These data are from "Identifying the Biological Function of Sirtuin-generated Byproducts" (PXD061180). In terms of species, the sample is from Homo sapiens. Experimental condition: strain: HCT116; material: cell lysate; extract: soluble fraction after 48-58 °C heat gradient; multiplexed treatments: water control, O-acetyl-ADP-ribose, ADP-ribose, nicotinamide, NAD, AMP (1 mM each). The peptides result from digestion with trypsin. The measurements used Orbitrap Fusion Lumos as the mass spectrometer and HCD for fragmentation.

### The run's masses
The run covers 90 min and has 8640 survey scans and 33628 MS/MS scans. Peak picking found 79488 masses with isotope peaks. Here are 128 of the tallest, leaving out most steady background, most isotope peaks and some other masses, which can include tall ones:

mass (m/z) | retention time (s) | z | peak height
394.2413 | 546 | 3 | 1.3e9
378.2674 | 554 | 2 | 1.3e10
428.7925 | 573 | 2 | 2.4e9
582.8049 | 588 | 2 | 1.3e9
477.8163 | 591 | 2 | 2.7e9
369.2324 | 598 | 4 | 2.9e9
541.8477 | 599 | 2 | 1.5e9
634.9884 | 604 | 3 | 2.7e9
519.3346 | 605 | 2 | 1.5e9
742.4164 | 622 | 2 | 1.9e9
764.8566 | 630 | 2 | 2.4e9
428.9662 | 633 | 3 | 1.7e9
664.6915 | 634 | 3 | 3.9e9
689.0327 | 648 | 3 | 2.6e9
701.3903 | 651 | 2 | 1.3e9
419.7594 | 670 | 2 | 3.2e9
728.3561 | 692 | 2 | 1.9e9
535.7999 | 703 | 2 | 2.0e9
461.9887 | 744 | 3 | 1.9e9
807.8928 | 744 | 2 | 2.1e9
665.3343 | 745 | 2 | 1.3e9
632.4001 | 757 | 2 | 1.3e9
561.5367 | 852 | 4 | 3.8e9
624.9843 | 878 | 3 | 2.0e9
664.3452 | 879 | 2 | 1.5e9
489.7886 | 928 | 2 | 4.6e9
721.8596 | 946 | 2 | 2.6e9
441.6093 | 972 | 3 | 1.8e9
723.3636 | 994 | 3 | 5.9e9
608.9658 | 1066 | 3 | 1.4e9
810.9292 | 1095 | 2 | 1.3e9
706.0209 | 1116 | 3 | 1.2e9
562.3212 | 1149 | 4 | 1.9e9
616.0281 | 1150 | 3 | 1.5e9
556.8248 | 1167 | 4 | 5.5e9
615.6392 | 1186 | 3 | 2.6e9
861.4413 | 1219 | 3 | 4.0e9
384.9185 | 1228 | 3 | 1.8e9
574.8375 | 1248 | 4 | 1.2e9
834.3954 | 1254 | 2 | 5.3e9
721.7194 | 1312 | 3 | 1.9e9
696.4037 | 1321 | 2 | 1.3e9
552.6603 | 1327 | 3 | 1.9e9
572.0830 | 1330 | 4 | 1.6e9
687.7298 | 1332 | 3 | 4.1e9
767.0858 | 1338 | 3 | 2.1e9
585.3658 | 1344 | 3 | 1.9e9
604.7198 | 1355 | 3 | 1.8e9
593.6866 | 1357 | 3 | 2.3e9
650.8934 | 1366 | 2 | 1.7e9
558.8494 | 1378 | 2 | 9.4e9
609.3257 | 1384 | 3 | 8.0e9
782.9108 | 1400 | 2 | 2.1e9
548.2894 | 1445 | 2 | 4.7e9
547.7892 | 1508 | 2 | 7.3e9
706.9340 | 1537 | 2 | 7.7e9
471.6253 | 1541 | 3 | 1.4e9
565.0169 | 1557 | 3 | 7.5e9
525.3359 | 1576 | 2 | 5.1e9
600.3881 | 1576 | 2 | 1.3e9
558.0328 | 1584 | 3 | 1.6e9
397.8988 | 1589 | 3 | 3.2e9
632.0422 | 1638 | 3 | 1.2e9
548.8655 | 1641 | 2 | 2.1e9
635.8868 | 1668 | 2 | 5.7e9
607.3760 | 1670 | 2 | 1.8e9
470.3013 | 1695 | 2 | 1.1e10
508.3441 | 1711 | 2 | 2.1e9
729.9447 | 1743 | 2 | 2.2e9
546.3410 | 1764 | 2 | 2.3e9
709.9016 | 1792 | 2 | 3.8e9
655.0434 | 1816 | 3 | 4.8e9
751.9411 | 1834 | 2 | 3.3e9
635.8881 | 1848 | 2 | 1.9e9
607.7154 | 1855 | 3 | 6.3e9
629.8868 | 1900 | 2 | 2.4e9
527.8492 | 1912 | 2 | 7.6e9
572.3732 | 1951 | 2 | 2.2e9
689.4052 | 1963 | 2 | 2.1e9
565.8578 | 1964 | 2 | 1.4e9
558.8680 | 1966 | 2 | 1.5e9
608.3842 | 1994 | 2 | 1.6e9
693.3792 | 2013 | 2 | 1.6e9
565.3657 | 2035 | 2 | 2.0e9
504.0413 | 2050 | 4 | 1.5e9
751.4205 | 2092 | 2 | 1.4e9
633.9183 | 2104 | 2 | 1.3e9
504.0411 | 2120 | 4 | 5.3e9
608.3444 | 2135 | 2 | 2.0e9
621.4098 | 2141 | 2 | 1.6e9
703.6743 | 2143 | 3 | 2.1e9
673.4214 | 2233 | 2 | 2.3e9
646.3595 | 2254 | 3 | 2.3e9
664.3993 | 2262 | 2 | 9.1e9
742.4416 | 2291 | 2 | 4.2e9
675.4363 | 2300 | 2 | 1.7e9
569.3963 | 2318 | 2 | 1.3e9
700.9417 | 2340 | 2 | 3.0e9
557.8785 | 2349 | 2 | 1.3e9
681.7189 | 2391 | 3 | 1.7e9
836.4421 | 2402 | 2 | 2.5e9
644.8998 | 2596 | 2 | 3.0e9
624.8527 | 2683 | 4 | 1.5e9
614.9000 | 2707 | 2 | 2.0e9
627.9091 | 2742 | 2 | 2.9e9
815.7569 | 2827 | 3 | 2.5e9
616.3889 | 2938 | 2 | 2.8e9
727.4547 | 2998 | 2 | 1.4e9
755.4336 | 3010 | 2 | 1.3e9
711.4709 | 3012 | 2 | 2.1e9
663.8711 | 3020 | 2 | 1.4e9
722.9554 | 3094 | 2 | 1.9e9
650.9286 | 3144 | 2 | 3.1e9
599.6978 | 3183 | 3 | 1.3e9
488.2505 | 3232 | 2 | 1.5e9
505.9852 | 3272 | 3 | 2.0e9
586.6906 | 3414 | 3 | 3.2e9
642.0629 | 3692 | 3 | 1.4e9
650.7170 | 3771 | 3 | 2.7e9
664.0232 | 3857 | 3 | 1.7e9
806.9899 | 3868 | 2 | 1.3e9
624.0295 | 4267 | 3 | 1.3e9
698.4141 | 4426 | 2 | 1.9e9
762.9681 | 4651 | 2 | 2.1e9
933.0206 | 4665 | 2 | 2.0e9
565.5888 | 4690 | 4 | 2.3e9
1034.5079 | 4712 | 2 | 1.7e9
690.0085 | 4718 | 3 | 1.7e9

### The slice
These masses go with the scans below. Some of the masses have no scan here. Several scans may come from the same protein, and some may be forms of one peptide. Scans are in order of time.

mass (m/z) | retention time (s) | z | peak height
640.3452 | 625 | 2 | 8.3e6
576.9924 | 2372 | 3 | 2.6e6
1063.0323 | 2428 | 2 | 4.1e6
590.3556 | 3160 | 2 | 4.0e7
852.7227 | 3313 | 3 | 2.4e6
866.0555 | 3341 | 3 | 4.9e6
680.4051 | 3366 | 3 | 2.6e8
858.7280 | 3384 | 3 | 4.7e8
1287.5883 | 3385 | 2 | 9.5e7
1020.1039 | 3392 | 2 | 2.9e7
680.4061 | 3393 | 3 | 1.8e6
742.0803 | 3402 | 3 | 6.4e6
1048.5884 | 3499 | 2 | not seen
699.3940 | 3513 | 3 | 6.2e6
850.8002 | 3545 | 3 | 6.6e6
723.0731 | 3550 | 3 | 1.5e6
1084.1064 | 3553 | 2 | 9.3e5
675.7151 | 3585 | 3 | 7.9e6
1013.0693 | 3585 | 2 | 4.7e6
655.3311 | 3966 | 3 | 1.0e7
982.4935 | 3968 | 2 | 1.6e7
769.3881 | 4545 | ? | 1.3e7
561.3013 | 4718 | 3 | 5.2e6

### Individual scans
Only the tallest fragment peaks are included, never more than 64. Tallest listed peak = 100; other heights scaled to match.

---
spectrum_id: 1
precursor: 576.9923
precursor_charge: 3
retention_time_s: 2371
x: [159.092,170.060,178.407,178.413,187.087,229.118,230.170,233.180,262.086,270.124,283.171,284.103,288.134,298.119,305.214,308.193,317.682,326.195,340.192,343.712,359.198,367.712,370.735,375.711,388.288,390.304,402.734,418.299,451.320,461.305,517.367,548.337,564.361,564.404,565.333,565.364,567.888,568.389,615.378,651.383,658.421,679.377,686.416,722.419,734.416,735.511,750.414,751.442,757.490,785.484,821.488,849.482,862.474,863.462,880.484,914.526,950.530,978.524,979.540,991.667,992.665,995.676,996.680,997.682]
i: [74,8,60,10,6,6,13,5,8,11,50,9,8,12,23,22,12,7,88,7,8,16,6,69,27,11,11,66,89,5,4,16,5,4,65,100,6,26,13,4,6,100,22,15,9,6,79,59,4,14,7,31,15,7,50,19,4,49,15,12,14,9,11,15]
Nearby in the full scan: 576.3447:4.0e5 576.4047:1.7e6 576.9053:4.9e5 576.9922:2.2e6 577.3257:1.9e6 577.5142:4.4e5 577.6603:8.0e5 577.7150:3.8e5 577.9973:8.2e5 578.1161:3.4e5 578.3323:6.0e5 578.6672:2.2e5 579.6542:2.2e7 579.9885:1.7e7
Match: (tmtpro)-IM(ox)NAVEWNK(tmtpro) - 99%
From: eIF5-mimic protein 1 (BZW2, Q9Y6E2)
Labelled peaks: immonium W at 159.092 | internal VE at 229.118 | internal M(ox)N at 262.086 | cleaved tag at 305.214 | y3-17^2 at 367.712 | a1 at 390.304 | b1 at 418.299 | y1 at 451.320 | y2-17 at 548.337 | b2 at 565.333 | y2 at 565.364 | b3-64 at 615.378 | a3 at 651.383 | b3 at 679.377 | b4-64 at 686.416 | a4 at 722.419 | y3-17 at 734.416 | b4 at 750.414 | y3 at 751.442 | b5-64 at 785.484 | a5 at 821.488 | b5 at 849.482 | y4-18 at 862.474 | y4-17 at 863.462 | y4 at 880.484 | b6-64 at 914.526 | a6 at 950.530 | b6 at 978.524

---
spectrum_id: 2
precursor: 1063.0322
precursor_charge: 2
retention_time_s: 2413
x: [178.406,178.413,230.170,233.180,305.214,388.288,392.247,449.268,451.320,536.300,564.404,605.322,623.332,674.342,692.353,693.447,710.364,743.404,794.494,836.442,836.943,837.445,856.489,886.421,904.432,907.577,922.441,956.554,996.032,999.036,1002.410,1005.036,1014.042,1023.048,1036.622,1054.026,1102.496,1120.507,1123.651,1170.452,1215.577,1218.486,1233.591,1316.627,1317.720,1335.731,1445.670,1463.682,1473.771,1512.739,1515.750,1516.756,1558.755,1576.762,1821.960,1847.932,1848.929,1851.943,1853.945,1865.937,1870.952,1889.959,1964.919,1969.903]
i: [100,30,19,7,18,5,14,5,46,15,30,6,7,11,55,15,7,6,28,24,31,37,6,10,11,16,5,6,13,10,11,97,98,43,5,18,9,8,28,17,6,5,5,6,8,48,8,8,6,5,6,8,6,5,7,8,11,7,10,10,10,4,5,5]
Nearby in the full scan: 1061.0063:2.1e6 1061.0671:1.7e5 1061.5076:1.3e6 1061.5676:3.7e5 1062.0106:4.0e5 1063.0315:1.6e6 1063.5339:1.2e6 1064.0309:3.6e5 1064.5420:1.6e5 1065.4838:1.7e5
Match: (tmtpro)-SGSSS(ph)PDSEITELK(tmtpro) - 98%
From: CTP synthase 1 (CTPS1, P17812)
Labelled peaks: cleaved tag at 305.214 | b1 at 392.247 | b2 at 449.268 | y1 at 451.320 | b3 at 536.300 | y2 at 564.404 | b4-18 at 605.322 | b4 at 623.332 | b5-98 at 692.353 | y3 at 693.447 | y4 at 794.494 | b7-98 at 904.432 | y5 at 907.577 | b7 at 1002.410 | precursor-98^2 at 1014.042 | y6 at 1036.622 | precursor-18^2 at 1054.026 | b9-98 at 1120.507 | y7 at 1123.651 | b9 at 1218.486 | b10-98 at 1233.591 | y9-18 at 1317.720 | y9 at 1335.731 | b12-98 at 1463.682 | b13-98 at 1576.762

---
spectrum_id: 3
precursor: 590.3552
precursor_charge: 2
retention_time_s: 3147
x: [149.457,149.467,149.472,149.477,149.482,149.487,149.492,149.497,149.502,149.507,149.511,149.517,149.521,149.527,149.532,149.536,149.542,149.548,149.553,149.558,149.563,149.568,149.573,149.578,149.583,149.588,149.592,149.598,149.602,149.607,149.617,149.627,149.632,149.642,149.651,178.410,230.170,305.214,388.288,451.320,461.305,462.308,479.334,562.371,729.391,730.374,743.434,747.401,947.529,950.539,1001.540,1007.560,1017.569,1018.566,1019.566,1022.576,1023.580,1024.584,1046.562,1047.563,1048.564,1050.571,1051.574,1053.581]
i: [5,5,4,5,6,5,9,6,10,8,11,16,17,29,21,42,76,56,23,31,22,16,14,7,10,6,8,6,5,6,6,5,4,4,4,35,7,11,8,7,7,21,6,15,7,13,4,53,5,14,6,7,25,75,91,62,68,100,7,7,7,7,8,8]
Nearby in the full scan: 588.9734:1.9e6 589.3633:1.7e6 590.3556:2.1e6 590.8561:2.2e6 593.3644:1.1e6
Match: no peptide assigned

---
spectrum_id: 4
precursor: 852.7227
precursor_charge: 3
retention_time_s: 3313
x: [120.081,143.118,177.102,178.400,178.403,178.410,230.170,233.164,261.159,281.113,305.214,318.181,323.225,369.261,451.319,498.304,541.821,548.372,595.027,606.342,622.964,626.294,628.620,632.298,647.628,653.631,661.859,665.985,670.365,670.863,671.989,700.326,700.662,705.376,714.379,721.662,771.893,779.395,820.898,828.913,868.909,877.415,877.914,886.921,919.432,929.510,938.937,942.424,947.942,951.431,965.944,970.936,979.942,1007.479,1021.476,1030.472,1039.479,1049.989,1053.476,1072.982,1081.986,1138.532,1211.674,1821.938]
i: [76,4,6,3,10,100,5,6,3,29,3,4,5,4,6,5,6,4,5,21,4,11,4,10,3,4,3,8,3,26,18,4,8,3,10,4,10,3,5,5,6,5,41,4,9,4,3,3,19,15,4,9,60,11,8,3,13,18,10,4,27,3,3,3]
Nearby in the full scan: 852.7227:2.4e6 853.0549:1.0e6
Match: (tmtpro)-K(tmtpro)EESEESDDD(-h2o)M(ox)GFGLFD - 40%; (tmtpro)-K(tmtpro)EESEESDD(-h2o)DM(ox)GFGLFD - 40%
Positional isomers that this scan does not fully resolve.
From: Large ribosomal subunit protein P2 (RPLP2, P05387) (or a close relative)
Labelled peaks under the best match: immonium F at 120.081 | internal LF-28 at 233.164 | internal LF at 261.159 | y2 at 281.113 | cleaved tag at 305.214 | internal FGL at 318.181 | b1^2 at 369.261 | b3^2 at 498.304 | b4^2 at 541.821 | b5^2 at 606.342 | b6-18^2 at 661.859 | b6^2 at 670.863 | b7-18^2 at 705.376 | b7^2 at 714.379 | b8^2 at 771.893 | b9-17^2 at 820.898 | b10-18^2 at 868.909 | b10^2 at 877.914 | b11-18^2 at 942.424 | b11^2 at 951.431 | b12-18^2 at 970.936 | b12^2 at 979.942 | b13^2 at 1053.476 | b14-18^2 at 1072.982 | b14^2 at 1081.986 | b15^2 at 1138.532 | b5 at 1211.674

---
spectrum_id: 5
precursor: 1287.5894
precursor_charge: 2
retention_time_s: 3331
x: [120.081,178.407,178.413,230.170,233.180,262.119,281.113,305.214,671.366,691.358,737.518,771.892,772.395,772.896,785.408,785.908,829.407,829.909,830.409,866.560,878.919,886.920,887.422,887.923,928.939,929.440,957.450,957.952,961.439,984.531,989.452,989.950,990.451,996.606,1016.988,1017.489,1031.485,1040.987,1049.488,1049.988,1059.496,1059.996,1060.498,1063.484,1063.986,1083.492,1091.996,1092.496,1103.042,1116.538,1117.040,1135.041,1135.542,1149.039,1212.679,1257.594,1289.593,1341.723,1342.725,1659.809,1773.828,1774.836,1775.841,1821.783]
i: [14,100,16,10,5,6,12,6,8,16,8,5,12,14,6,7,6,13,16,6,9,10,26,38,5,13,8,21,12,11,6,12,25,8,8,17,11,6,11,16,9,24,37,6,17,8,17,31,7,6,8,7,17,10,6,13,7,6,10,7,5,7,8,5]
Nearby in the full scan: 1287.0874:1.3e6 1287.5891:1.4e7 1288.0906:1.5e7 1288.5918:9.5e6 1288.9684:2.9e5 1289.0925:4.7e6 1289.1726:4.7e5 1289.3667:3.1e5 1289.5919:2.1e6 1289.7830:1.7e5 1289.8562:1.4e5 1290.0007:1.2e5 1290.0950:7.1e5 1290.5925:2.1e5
Match: (tmtpro)-K(tmtpro)EESEESDDDM(ox)GFGLFD - 90%
From: Large ribosomal subunit protein P2 (RPLP2, P05387) (or a close relative)
Labelled peaks: immonium F at 120.081 | y2 at 281.113 | cleaved tag at 305.214 | b1 at 737.518 | b8^2 at 771.892 | b9^2 at 829.407 | b2 at 866.560 | b10^2 at 886.920

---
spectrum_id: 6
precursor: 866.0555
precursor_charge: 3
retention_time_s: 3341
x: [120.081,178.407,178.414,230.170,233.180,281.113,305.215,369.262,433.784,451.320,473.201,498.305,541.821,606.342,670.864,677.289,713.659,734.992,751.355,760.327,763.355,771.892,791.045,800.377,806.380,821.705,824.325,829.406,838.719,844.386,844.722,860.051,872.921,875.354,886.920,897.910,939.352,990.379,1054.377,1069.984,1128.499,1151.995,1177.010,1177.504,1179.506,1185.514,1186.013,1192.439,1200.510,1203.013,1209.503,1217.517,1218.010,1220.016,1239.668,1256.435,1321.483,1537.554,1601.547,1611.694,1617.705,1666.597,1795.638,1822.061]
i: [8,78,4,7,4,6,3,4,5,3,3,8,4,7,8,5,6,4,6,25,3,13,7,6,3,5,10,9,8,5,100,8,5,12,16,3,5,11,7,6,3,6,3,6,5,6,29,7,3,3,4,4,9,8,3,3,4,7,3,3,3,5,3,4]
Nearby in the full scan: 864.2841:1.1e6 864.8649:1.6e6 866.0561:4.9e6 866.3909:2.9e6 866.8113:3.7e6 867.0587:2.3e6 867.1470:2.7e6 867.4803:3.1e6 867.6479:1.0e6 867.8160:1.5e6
Against scan 5, this peptide measures about 21.98 Da heavier. Recurring here: scan 5's b8^2, b9^2 and b10^2.
Match: (tmtpro)-K(tmtpro)EESEESDDDM(ox)GFGLFD and a sodium ion in place of a proton (+21.982 Da), position not fixed by the fragments - 90%
From: Large ribosomal subunit protein P2 (RPLP2, P05387) (or a close relative)
Labelled peaks: immonium F at 120.081 | cleaved tag at 305.215 | b1^2 at 369.262 | b2^2 at 433.784 | y4 at 473.201 | b3^2 at 498.305 | b4^2 at 541.821 | b5^2 at 606.342 | b6^2 at 670.864 | y6 at 677.289 | y7-64 at 760.327 | b8^2 at 771.892 | y7 at 824.325 | b9^2 at 829.406 | precursor-64^3 at 844.722 | precursor-18^3 at 860.051 | y8-64 at 875.354 | b10^2 at 886.920 | y8 at 939.352 | y9-64 at 990.379 | y9 at 1054.377 | y11-64 at 1192.439 | y11 at 1256.435 | y12-64 at 1321.483 | y14-64 at 1537.554 | y14 at 1601.547 | y15-64 at 1666.597 | y16-64 at 1795.638

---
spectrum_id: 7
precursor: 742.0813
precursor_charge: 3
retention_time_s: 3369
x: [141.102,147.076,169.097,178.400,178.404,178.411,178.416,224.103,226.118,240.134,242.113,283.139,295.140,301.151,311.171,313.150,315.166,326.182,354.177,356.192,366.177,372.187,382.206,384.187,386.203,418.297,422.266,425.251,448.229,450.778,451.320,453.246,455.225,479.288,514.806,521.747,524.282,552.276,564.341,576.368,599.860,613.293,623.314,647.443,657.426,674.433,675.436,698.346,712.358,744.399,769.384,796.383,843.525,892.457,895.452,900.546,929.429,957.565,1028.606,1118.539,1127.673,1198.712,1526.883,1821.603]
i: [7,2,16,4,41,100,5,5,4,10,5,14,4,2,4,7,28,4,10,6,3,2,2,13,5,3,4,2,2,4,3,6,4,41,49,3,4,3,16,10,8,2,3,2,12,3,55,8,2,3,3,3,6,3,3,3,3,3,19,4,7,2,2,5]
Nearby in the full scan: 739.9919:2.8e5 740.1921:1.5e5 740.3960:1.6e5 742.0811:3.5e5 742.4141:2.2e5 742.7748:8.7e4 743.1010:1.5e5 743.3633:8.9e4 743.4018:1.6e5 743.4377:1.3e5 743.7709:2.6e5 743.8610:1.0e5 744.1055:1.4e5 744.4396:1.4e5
Match: (tmtpro)-LASVPAGGAVAVSAAPGSAAPAAG - 99%
From: Large ribosomal subunit protein P2 (RPLP2, P05387)
Labelled peaks: y2 at 147.076 | internal PGS-18 at 224.103 | internal PAG at 226.118 | internal AAP at 240.134 | internal PGS at 242.113 | internal PAGG at 283.139 | internal AAPA at 311.171 | internal APGS at 313.150 | y4 at 315.166 | internal PAGGA at 354.177 | internal PGSAA at 384.187 | y5 at 386.203 | b1 at 418.297 | internal PAGGAV at 453.246 | b3 at 576.368 | a4 at 647.443 | b4-18 at 657.426 | b4 at 675.436 | y9 at 698.346 | y10 at 769.384 | b6 at 843.525 | b7 at 900.546 | b8 at 957.565 | b9 at 1028.606 | b10 at 1127.673 | b11 at 1198.712 | b15 at 1526.883

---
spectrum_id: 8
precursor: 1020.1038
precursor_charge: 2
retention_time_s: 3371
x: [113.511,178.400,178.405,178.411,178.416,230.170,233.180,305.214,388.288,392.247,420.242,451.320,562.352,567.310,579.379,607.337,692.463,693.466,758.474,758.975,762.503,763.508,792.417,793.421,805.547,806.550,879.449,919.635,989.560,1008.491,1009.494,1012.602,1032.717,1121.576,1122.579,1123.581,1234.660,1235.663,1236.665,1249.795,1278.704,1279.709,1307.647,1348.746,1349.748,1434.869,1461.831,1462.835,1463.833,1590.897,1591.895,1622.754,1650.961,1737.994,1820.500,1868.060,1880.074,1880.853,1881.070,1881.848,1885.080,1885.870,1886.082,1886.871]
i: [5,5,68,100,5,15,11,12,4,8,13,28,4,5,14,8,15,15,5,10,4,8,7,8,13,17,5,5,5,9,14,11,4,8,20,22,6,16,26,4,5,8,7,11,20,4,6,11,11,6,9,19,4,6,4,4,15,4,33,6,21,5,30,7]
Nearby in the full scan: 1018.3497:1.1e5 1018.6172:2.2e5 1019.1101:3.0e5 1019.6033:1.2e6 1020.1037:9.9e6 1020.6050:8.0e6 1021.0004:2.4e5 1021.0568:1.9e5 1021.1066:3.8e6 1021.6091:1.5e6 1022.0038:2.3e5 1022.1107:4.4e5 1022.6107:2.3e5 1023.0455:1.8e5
Match: (tmtpro)-SSQGQSELILLQK(tmtpro) - 99%
From: eIF5-mimic protein 1 (BZW2, Q9Y6E2)
Labelled peaks: cleaved tag at 305.214 | b1 at 392.247 | y1 at 451.320 | y2-17 at 562.352 | y2 at 579.379 | b3 at 607.337 | y3 at 692.463 | b5 at 792.417 | y4 at 805.547 | b6 at 879.449 | b7 at 1008.491 | b8 at 1121.576 | b9 at 1234.660

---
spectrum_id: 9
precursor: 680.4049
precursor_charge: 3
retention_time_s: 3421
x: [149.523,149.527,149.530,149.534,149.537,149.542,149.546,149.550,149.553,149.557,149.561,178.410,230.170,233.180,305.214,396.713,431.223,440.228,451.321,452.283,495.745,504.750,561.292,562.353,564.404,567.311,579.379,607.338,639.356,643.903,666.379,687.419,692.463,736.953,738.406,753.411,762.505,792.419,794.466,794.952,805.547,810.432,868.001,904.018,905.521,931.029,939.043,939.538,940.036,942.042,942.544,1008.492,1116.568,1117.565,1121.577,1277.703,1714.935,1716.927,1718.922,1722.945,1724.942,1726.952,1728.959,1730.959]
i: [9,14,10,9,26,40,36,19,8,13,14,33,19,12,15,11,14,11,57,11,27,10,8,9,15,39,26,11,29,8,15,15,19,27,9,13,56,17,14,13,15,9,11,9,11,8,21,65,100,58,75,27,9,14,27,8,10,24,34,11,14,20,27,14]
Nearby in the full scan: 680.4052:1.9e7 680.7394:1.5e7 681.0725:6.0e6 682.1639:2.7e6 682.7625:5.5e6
The same neutral mass as scan 8, at another charge. The peaks in common include scan 8's b3, b5, b7, b8, y1, y2, y3 and y4.
Match: (tmtpro)-SSQGQSELILLQK(tmtpro) - 99%
From: eIF5-mimic protein 1 (BZW2, Q9Y6E2)
Labelled peaks: cleaved tag at 305.214 | y1 at 451.321 | y2-17 at 562.353 | y2 at 579.379 | b3 at 607.338 | y3 at 692.463 | b5 at 792.419 | y4 at 805.547 | b7 at 1008.492 | b8 at 1121.577

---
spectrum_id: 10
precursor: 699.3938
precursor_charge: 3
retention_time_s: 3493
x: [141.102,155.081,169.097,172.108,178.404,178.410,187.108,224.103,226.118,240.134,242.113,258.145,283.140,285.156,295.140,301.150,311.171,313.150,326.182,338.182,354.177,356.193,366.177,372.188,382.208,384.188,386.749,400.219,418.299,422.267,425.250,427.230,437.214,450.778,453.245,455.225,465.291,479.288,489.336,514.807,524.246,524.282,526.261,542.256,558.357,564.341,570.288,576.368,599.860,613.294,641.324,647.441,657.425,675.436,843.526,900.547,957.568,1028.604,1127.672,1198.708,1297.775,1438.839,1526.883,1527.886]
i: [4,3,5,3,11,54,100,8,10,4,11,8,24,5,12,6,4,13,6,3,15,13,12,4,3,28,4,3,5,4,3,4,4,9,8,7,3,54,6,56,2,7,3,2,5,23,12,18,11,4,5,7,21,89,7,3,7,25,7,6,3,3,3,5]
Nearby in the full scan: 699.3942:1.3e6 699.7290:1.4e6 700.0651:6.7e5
Compared with scan 7, this peptide measures about 128.06 Da lighter. The peaks in common include that scan's b4, b6, b7, b8, b9, b10, b11 and b15. Shifted by that mass: that scan's y4 to 187.108 (y2 here), y5 to 258.145 (y3 here), y9 to 570.288 (y7 here), y10 to 641.324 (y8 here).
Match: (tmtpro)-LASVPAGGAVAVSAAPGSAAPA - 99%
From: Large ribosomal subunit protein P2 (RPLP2, P05387)
Labelled peaks: internal PG at 155.081 | y2-18 at 169.097 | y2 at 187.108 | internal PGS-18 at 224.103 | internal PAG at 226.118 | y3-18 at 240.134 | internal PGS at 242.113 | y3 at 258.145 | internal PAGG at 283.140 | internal GGAV at 285.156 | y4-18 at 311.171 | internal APGS at 313.150 | internal PAGGA at 354.177 | internal PGSAA at 384.188 | b1 at 418.299 | internal PAGGAV at 453.245 | y6-18 at 455.225 | b2 at 489.336 | b3-18 at 558.357 | y7 at 570.288 | b3 at 576.368 | y8 at 641.324 | a4 at 647.441 | b4-18 at 657.425 | b4 at 675.436 | b6 at 843.526 | b7 at 900.547 | b8 at 957.568 | b9 at 1028.604 | b10 at 1127.672 | b11 at 1198.708 | b12 at 1297.775 | b15 at 1526.883 | b15 iso1 at 1527.886

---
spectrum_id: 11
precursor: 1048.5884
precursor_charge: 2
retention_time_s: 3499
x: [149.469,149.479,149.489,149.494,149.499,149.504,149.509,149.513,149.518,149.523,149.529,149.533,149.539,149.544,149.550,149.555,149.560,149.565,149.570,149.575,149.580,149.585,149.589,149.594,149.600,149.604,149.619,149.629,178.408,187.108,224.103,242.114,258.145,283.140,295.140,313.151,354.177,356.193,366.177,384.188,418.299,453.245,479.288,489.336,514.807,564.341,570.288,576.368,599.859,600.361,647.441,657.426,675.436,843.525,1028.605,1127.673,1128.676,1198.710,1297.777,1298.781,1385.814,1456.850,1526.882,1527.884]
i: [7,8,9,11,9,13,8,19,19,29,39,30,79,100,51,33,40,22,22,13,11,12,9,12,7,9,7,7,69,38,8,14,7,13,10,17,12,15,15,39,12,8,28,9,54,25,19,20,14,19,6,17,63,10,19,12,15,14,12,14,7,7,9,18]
The same neutral mass as scan 10, in a different charge state and at about the same time. Recurring here: that scan's b9, b10, b11, b12, b15, y2, y3 and y7.
Match: (tmtpro)-LASVPAGGAVAVSAAPGSAAPA - 99%
From: Large ribosomal subunit protein P2 (RPLP2, P05387)
Labelled peaks: y2 at 187.108 | y3 at 258.145 | b1 at 418.299 | b2 at 489.336 | y7 at 570.288 | b3 at 576.368 | a4 at 647.441 | b4-18 at 657.426 | b4 at 675.436 | b6 at 843.525 | b9 at 1028.605 | b10 at 1127.673 | b10 iso1 at 1128.676 | b11 at 1198.710 | b12 at 1297.777 | b12 iso1 at 1298.781 | b15 at 1526.882

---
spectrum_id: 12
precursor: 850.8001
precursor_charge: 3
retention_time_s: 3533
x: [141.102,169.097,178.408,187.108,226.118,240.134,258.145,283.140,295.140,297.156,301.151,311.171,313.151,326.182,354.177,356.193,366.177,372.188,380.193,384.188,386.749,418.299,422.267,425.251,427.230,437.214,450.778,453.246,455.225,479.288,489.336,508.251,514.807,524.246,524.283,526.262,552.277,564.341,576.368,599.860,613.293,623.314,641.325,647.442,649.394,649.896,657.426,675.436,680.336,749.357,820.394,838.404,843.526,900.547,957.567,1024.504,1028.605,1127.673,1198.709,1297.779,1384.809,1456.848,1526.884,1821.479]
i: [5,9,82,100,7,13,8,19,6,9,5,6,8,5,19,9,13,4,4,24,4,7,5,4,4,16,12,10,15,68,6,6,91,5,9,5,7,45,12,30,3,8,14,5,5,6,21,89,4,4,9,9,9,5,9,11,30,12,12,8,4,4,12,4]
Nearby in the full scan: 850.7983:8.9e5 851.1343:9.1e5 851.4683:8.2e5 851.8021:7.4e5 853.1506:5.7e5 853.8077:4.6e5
Against scan 7, this peptide measures about 326.16 Da heavier. The peaks in common include scan 7's b4, b6, b7, b8, b9, b10, b11 and b15. Moved by the same mass: that scan's y4 to 641.325 (y8 here), y9 to 1024.504 (y13 here).
Match: (tmtpro)-LASVPAGGAVAVSAAPGSAAPAAGSAPA - 99%
From: Large ribosomal subunit protein P2 (RPLP2, P05387)
Labelled peaks: y2-18 at 169.097 | y2 at 187.108 | internal PAG at 226.118 | y3-18 at 240.134 | y3 at 258.145 | internal PAGG at 283.140 | internal AAPG at 297.156 | internal AAPA at 311.171 | internal APGS at 313.151 | internal PAGGA at 354.177 | y5-18 at 384.188 | b1 at 418.299 | internal PAGGAV at 453.246 | y6-18 at 455.225 | b2 at 489.336 | y7-18 at 526.262 | b3 at 576.368 | y8-18 at 623.314 | y8 at 641.325 | a4 at 647.442 | b4-18 at 657.426 | b4 at 675.436 | b6 at 843.526 | b7 at 900.547 | b8 at 957.567 | y13 at 1024.504 | b9 at 1028.605 | b10 at 1127.673 | b11 at 1198.709 | b12 at 1297.779 | b13 at 1384.809 | b15 at 1526.884

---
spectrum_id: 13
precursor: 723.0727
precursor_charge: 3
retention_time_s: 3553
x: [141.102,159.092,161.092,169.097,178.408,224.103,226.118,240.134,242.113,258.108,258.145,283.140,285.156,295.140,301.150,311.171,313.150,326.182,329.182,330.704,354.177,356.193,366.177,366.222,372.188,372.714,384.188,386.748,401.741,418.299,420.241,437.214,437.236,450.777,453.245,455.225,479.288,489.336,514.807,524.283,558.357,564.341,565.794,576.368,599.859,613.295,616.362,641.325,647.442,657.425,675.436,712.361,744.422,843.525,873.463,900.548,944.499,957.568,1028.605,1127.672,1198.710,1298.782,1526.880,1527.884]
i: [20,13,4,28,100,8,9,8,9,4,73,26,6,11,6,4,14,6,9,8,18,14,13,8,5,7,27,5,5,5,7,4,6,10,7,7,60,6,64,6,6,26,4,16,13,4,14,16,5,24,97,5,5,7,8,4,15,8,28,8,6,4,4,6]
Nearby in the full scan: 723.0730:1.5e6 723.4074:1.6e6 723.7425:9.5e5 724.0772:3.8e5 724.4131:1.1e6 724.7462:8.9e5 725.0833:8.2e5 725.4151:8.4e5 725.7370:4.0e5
Against scan 7, this peptide measures about 57.03 Da lighter. The peaks in common include scan 7's b4, b6, b7, b8, b9, b10, b11 and b15. Shifted by that mass: scan 7's y4 to 258.145 (y3 here), y5 to 329.182 (y4 here), y9 to 641.325 (y8 here), y10 to 712.361 (y9 here).
Match: (tmtpro)-LASVPAGGAVAVSAAPGSAAPAA - 99%
From: Large ribosomal subunit protein P2 (RPLP2, P05387)
Labelled peaks: y2 at 161.092 | internal PGS-18 at 224.103 | internal PAG at 226.118 | y3-18 at 240.134 | internal PGS at 242.113 | y3 at 258.145 | internal PAGG at 283.140 | internal GGAV at 285.156 | y4-18 at 311.171 | internal APGS at 313.150 | y4 at 329.182 | internal PAGGA at 354.177 | internal PGSAA at 384.188 | b1 at 418.299 | internal PAGGAV at 453.245 | b2 at 489.336 | b3-18 at 558.357 | b3 at 576.368 | y8 at 641.325 | a4 at 647.442 | b4-18 at 657.425 | b4 at 675.436 | y9 at 712.361 | b6 at 843.525 | b7 at 900.548 | b8 at 957.568 | b9 at 1028.605 | b10 at 1127.672 | b11 at 1198.710 | b15 at 1526.880 | b15 iso1 at 1527.884

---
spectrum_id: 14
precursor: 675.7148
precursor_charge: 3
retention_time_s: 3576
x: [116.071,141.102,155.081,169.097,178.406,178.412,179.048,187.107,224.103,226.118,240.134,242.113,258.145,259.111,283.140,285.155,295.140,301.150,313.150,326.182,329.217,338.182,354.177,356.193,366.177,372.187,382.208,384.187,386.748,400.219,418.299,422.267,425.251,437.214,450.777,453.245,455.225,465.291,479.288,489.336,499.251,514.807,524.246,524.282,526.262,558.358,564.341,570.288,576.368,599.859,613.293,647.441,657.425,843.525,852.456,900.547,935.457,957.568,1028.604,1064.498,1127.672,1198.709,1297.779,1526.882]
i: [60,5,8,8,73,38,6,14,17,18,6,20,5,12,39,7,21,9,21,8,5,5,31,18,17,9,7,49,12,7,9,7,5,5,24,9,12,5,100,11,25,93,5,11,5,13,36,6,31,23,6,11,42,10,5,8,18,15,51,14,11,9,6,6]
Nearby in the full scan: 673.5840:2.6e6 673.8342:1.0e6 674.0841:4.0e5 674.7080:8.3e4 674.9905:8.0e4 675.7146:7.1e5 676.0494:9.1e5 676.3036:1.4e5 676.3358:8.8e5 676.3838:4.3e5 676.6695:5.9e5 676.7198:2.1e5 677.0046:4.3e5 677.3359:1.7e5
Against scan 10, this peptide measures about 71.04 Da lighter. Shared peaks include that scan's b6, b7, b8, b9, b10, b11, b12 and b15. Shifted by that mass: that scan's y2 to 116.071 (y1 here), y3 to 187.107 (y2 here), y7 to 499.251 (y6 here), y8 to 570.288 (y7 here).
Match: (tmtpro)-LASVPAGGAVAVSAAPGSAAP - 99%
From: Large ribosomal subunit protein P2 (RPLP2, P05387)
Labelled peaks: y1 at 116.071 | y2-18 at 169.097 | y2 at 187.107 | internal PGS-18 at 224.103 | internal PAG at 226.118 | y3-18 at 240.134 | internal PGS at 242.113 | y3 at 258.145 | internal PAGG at 283.140 | internal GGAV at 285.155 | internal APGS at 313.150 | internal PAGGA at 354.177 | y5-18 at 384.187 | b1 at 418.299 | internal PAGGAV at 453.245 | b2 at 489.336 | y6 at 499.251 | b3-18 at 558.358 | y7 at 570.288 | b3 at 576.368 | b4-18 at 657.425 | b6 at 843.525 | b7 at 900.547 | b8 at 957.568 | b9 at 1028.604 | b10 at 1127.672 | b11 at 1198.709 | b12 at 1297.779 | b15 at 1526.882

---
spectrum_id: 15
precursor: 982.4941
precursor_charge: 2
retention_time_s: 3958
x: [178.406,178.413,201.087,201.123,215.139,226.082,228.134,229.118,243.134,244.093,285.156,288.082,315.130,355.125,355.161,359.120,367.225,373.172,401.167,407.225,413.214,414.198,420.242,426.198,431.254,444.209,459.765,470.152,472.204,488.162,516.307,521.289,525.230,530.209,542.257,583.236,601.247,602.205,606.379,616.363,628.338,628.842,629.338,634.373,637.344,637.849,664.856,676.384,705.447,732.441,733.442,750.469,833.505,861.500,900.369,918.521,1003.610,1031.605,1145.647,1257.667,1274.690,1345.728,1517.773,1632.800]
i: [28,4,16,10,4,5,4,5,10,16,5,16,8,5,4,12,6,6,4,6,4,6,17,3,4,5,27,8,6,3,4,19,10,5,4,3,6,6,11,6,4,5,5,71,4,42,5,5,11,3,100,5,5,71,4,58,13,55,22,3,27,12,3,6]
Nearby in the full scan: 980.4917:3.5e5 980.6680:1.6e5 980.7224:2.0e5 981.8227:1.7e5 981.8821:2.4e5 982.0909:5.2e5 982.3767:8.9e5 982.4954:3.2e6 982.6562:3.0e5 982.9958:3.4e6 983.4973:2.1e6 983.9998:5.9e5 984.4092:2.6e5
Match: (tmtpro)-DTLVQGLNEAGDDLEA - 99%
From: eIF5-mimic protein 1 (BZW2, Q9Y6E2)
Labelled peaks: y2-18 at 201.087 | internal DL-28 at 201.123 | internal TL at 215.139 | internal NE-18 at 226.082 | internal VQ at 228.134 | internal DL at 229.118 | internal LE at 243.134 | internal NE at 244.093 | internal VQG at 285.156 | internal GDD at 288.082 | internal NEA at 315.130 | internal AGDD at 359.120 | internal GDDL at 401.167 | internal QGLN at 413.214 | internal GLNE at 414.198 | b1 at 420.242 | b2 at 521.289 | y6-18 at 601.247 | a3 at 606.379 | b3-18 at 616.363 | b3 at 634.373 | a4 at 705.447 | b4 at 733.442 | a5 at 833.505 | b5 at 861.500 | b6 at 918.521 | a7 at 1003.610 | b7 at 1031.605 | b8 at 1145.647 | b9-17 at 1257.667 | b9 at 1274.690 | b10 at 1345.728 | b12 at 1517.773 | b13 at 1632.800

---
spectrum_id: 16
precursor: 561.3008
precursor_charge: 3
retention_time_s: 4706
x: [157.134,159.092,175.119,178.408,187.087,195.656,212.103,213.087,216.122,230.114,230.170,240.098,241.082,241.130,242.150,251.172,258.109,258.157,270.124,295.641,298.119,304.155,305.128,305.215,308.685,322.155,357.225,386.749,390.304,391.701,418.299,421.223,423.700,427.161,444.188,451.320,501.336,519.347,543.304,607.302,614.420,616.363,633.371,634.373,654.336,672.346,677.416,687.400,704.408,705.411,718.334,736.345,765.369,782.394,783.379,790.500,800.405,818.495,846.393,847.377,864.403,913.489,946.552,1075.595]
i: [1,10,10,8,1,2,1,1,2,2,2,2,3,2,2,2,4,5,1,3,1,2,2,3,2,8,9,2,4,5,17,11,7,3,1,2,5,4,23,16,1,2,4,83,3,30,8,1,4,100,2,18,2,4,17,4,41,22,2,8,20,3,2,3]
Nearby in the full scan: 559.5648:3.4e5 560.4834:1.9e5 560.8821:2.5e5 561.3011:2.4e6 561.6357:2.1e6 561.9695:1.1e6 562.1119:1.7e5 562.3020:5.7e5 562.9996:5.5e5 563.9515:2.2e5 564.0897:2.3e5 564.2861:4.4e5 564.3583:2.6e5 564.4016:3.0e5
Match: (tmtpro)-ITDAIQEWVM(ox)R - 99%
From: CTP synthase 1 (CTPS1, P17812)
Labelled peaks: immonium W at 159.092 | y1 at 175.119 | internal QE-28 at 230.114 | internal QE-18 at 240.098 | internal IQ at 242.150 | internal QE at 258.109 | y2-64 at 258.157 | y4-17^2 at 295.641 | y4^2 at 304.155 | y2-17 at 305.128 | cleaved tag at 305.215 | y2 at 322.155 | y3-64 at 357.225 | a1 at 390.304 | b1 at 418.299 | y3 at 421.223 | y6-18^2 at 423.700 | internal QEW at 444.188 | b2-18 at 501.336 | b2 at 519.347 | y4-64 at 543.304 | y4 at 607.302 | b3-18 at 616.363 | b3 at 634.373 | y5-64 at 672.346 | a4 at 677.416 | b4-18 at 687.400 | b4 at 705.411 | y5-18 at 718.334 | y5 at 736.345 | a5 at 790.500 | y6-64 at 800.405 | b5 at 818.495 | y6-18 at 846.393 | y6-17 at 847.377 | y6 at 864.403 | y7-64 at 913.489 | b6 at 946.552 | b7 at 1075.595

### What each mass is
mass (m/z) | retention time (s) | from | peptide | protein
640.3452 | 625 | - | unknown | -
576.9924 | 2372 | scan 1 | (tmtpro)-IM(ox)NAVEWNK(tmtpro) | BZW2
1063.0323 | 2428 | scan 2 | (tmtpro)-SGSSS(ph)PDSEITELK(tmtpro) | CTPS1
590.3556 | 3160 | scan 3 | unknown | -
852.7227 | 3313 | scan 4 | (tmtpro)-K(tmtpro)EESEESDDD(-h2o)M(ox)GFGLFD (site uncertain) | RPLP2 (or a close relative)
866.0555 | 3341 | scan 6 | (tmtpro)-K(tmtpro)EESEESDDDM(ox)GFGLFD + a sodium ion in place of a proton (+21.982 Da) (site open) | RPLP2 (or a close relative)
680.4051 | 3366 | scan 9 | (tmtpro)-SSQGQSELILLQK(tmtpro) | BZW2
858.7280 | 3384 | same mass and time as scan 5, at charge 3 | (tmtpro)-K(tmtpro)EESEESDDDM(ox)GFGLFD | RPLP2 (or a close relative)
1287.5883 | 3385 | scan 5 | (tmtpro)-K(tmtpro)EESEESDDDM(ox)GFGLFD | RPLP2 (or a close relative)
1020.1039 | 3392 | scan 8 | (tmtpro)-SSQGQSELILLQK(tmtpro) | BZW2
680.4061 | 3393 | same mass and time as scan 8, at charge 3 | (tmtpro)-SSQGQSELILLQK(tmtpro) | BZW2
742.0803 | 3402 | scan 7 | (tmtpro)-LASVPAGGAVAVSAAPGSAAPAAG | RPLP2
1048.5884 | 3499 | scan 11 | (tmtpro)-LASVPAGGAVAVSAAPGSAAPA | RPLP2
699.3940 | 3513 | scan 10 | (tmtpro)-LASVPAGGAVAVSAAPGSAAPA | RPLP2
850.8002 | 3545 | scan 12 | (tmtpro)-LASVPAGGAVAVSAAPGSAAPAAGSAPA | RPLP2
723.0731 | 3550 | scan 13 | (tmtpro)-LASVPAGGAVAVSAAPGSAAPAA | RPLP2
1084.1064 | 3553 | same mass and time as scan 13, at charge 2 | (tmtpro)-LASVPAGGAVAVSAAPGSAAPAA | RPLP2
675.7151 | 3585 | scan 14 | (tmtpro)-LASVPAGGAVAVSAAPGSAAP | RPLP2
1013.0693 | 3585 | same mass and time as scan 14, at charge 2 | (tmtpro)-LASVPAGGAVAVSAAPGSAAP | RPLP2
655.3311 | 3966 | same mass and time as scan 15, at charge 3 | (tmtpro)-DTLVQGLNEAGDDLEA | BZW2
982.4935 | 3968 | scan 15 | (tmtpro)-DTLVQGLNEAGDDLEA | BZW2
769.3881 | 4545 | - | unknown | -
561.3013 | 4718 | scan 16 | (tmtpro)-ITDAIQEWVM(ox)R | CTPS1

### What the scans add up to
- Scans 1, 8, 9 and 15: 3 peptides of eIF5-mimic protein 1 (BZW2, Q9Y6E2). These scans cover residues 32-47, 301-309 and 333-345 of its 419 residues.
- Scans 2 and 16: 2 peptides of CTP synthase 1 (CTPS1, P17812). These scans cover residues 117-127 and 571-584 of its 591 residues.
- Scans 4, 5, 6, 7, 10, 11, 12, 13 and 14: 6 peptides of Large ribosomal subunit protein P2 (RPLP2, P05387). These scans cover residues 62-89 and 99-115 of its 115 residues. 1 of the peptides could also come from a close relative.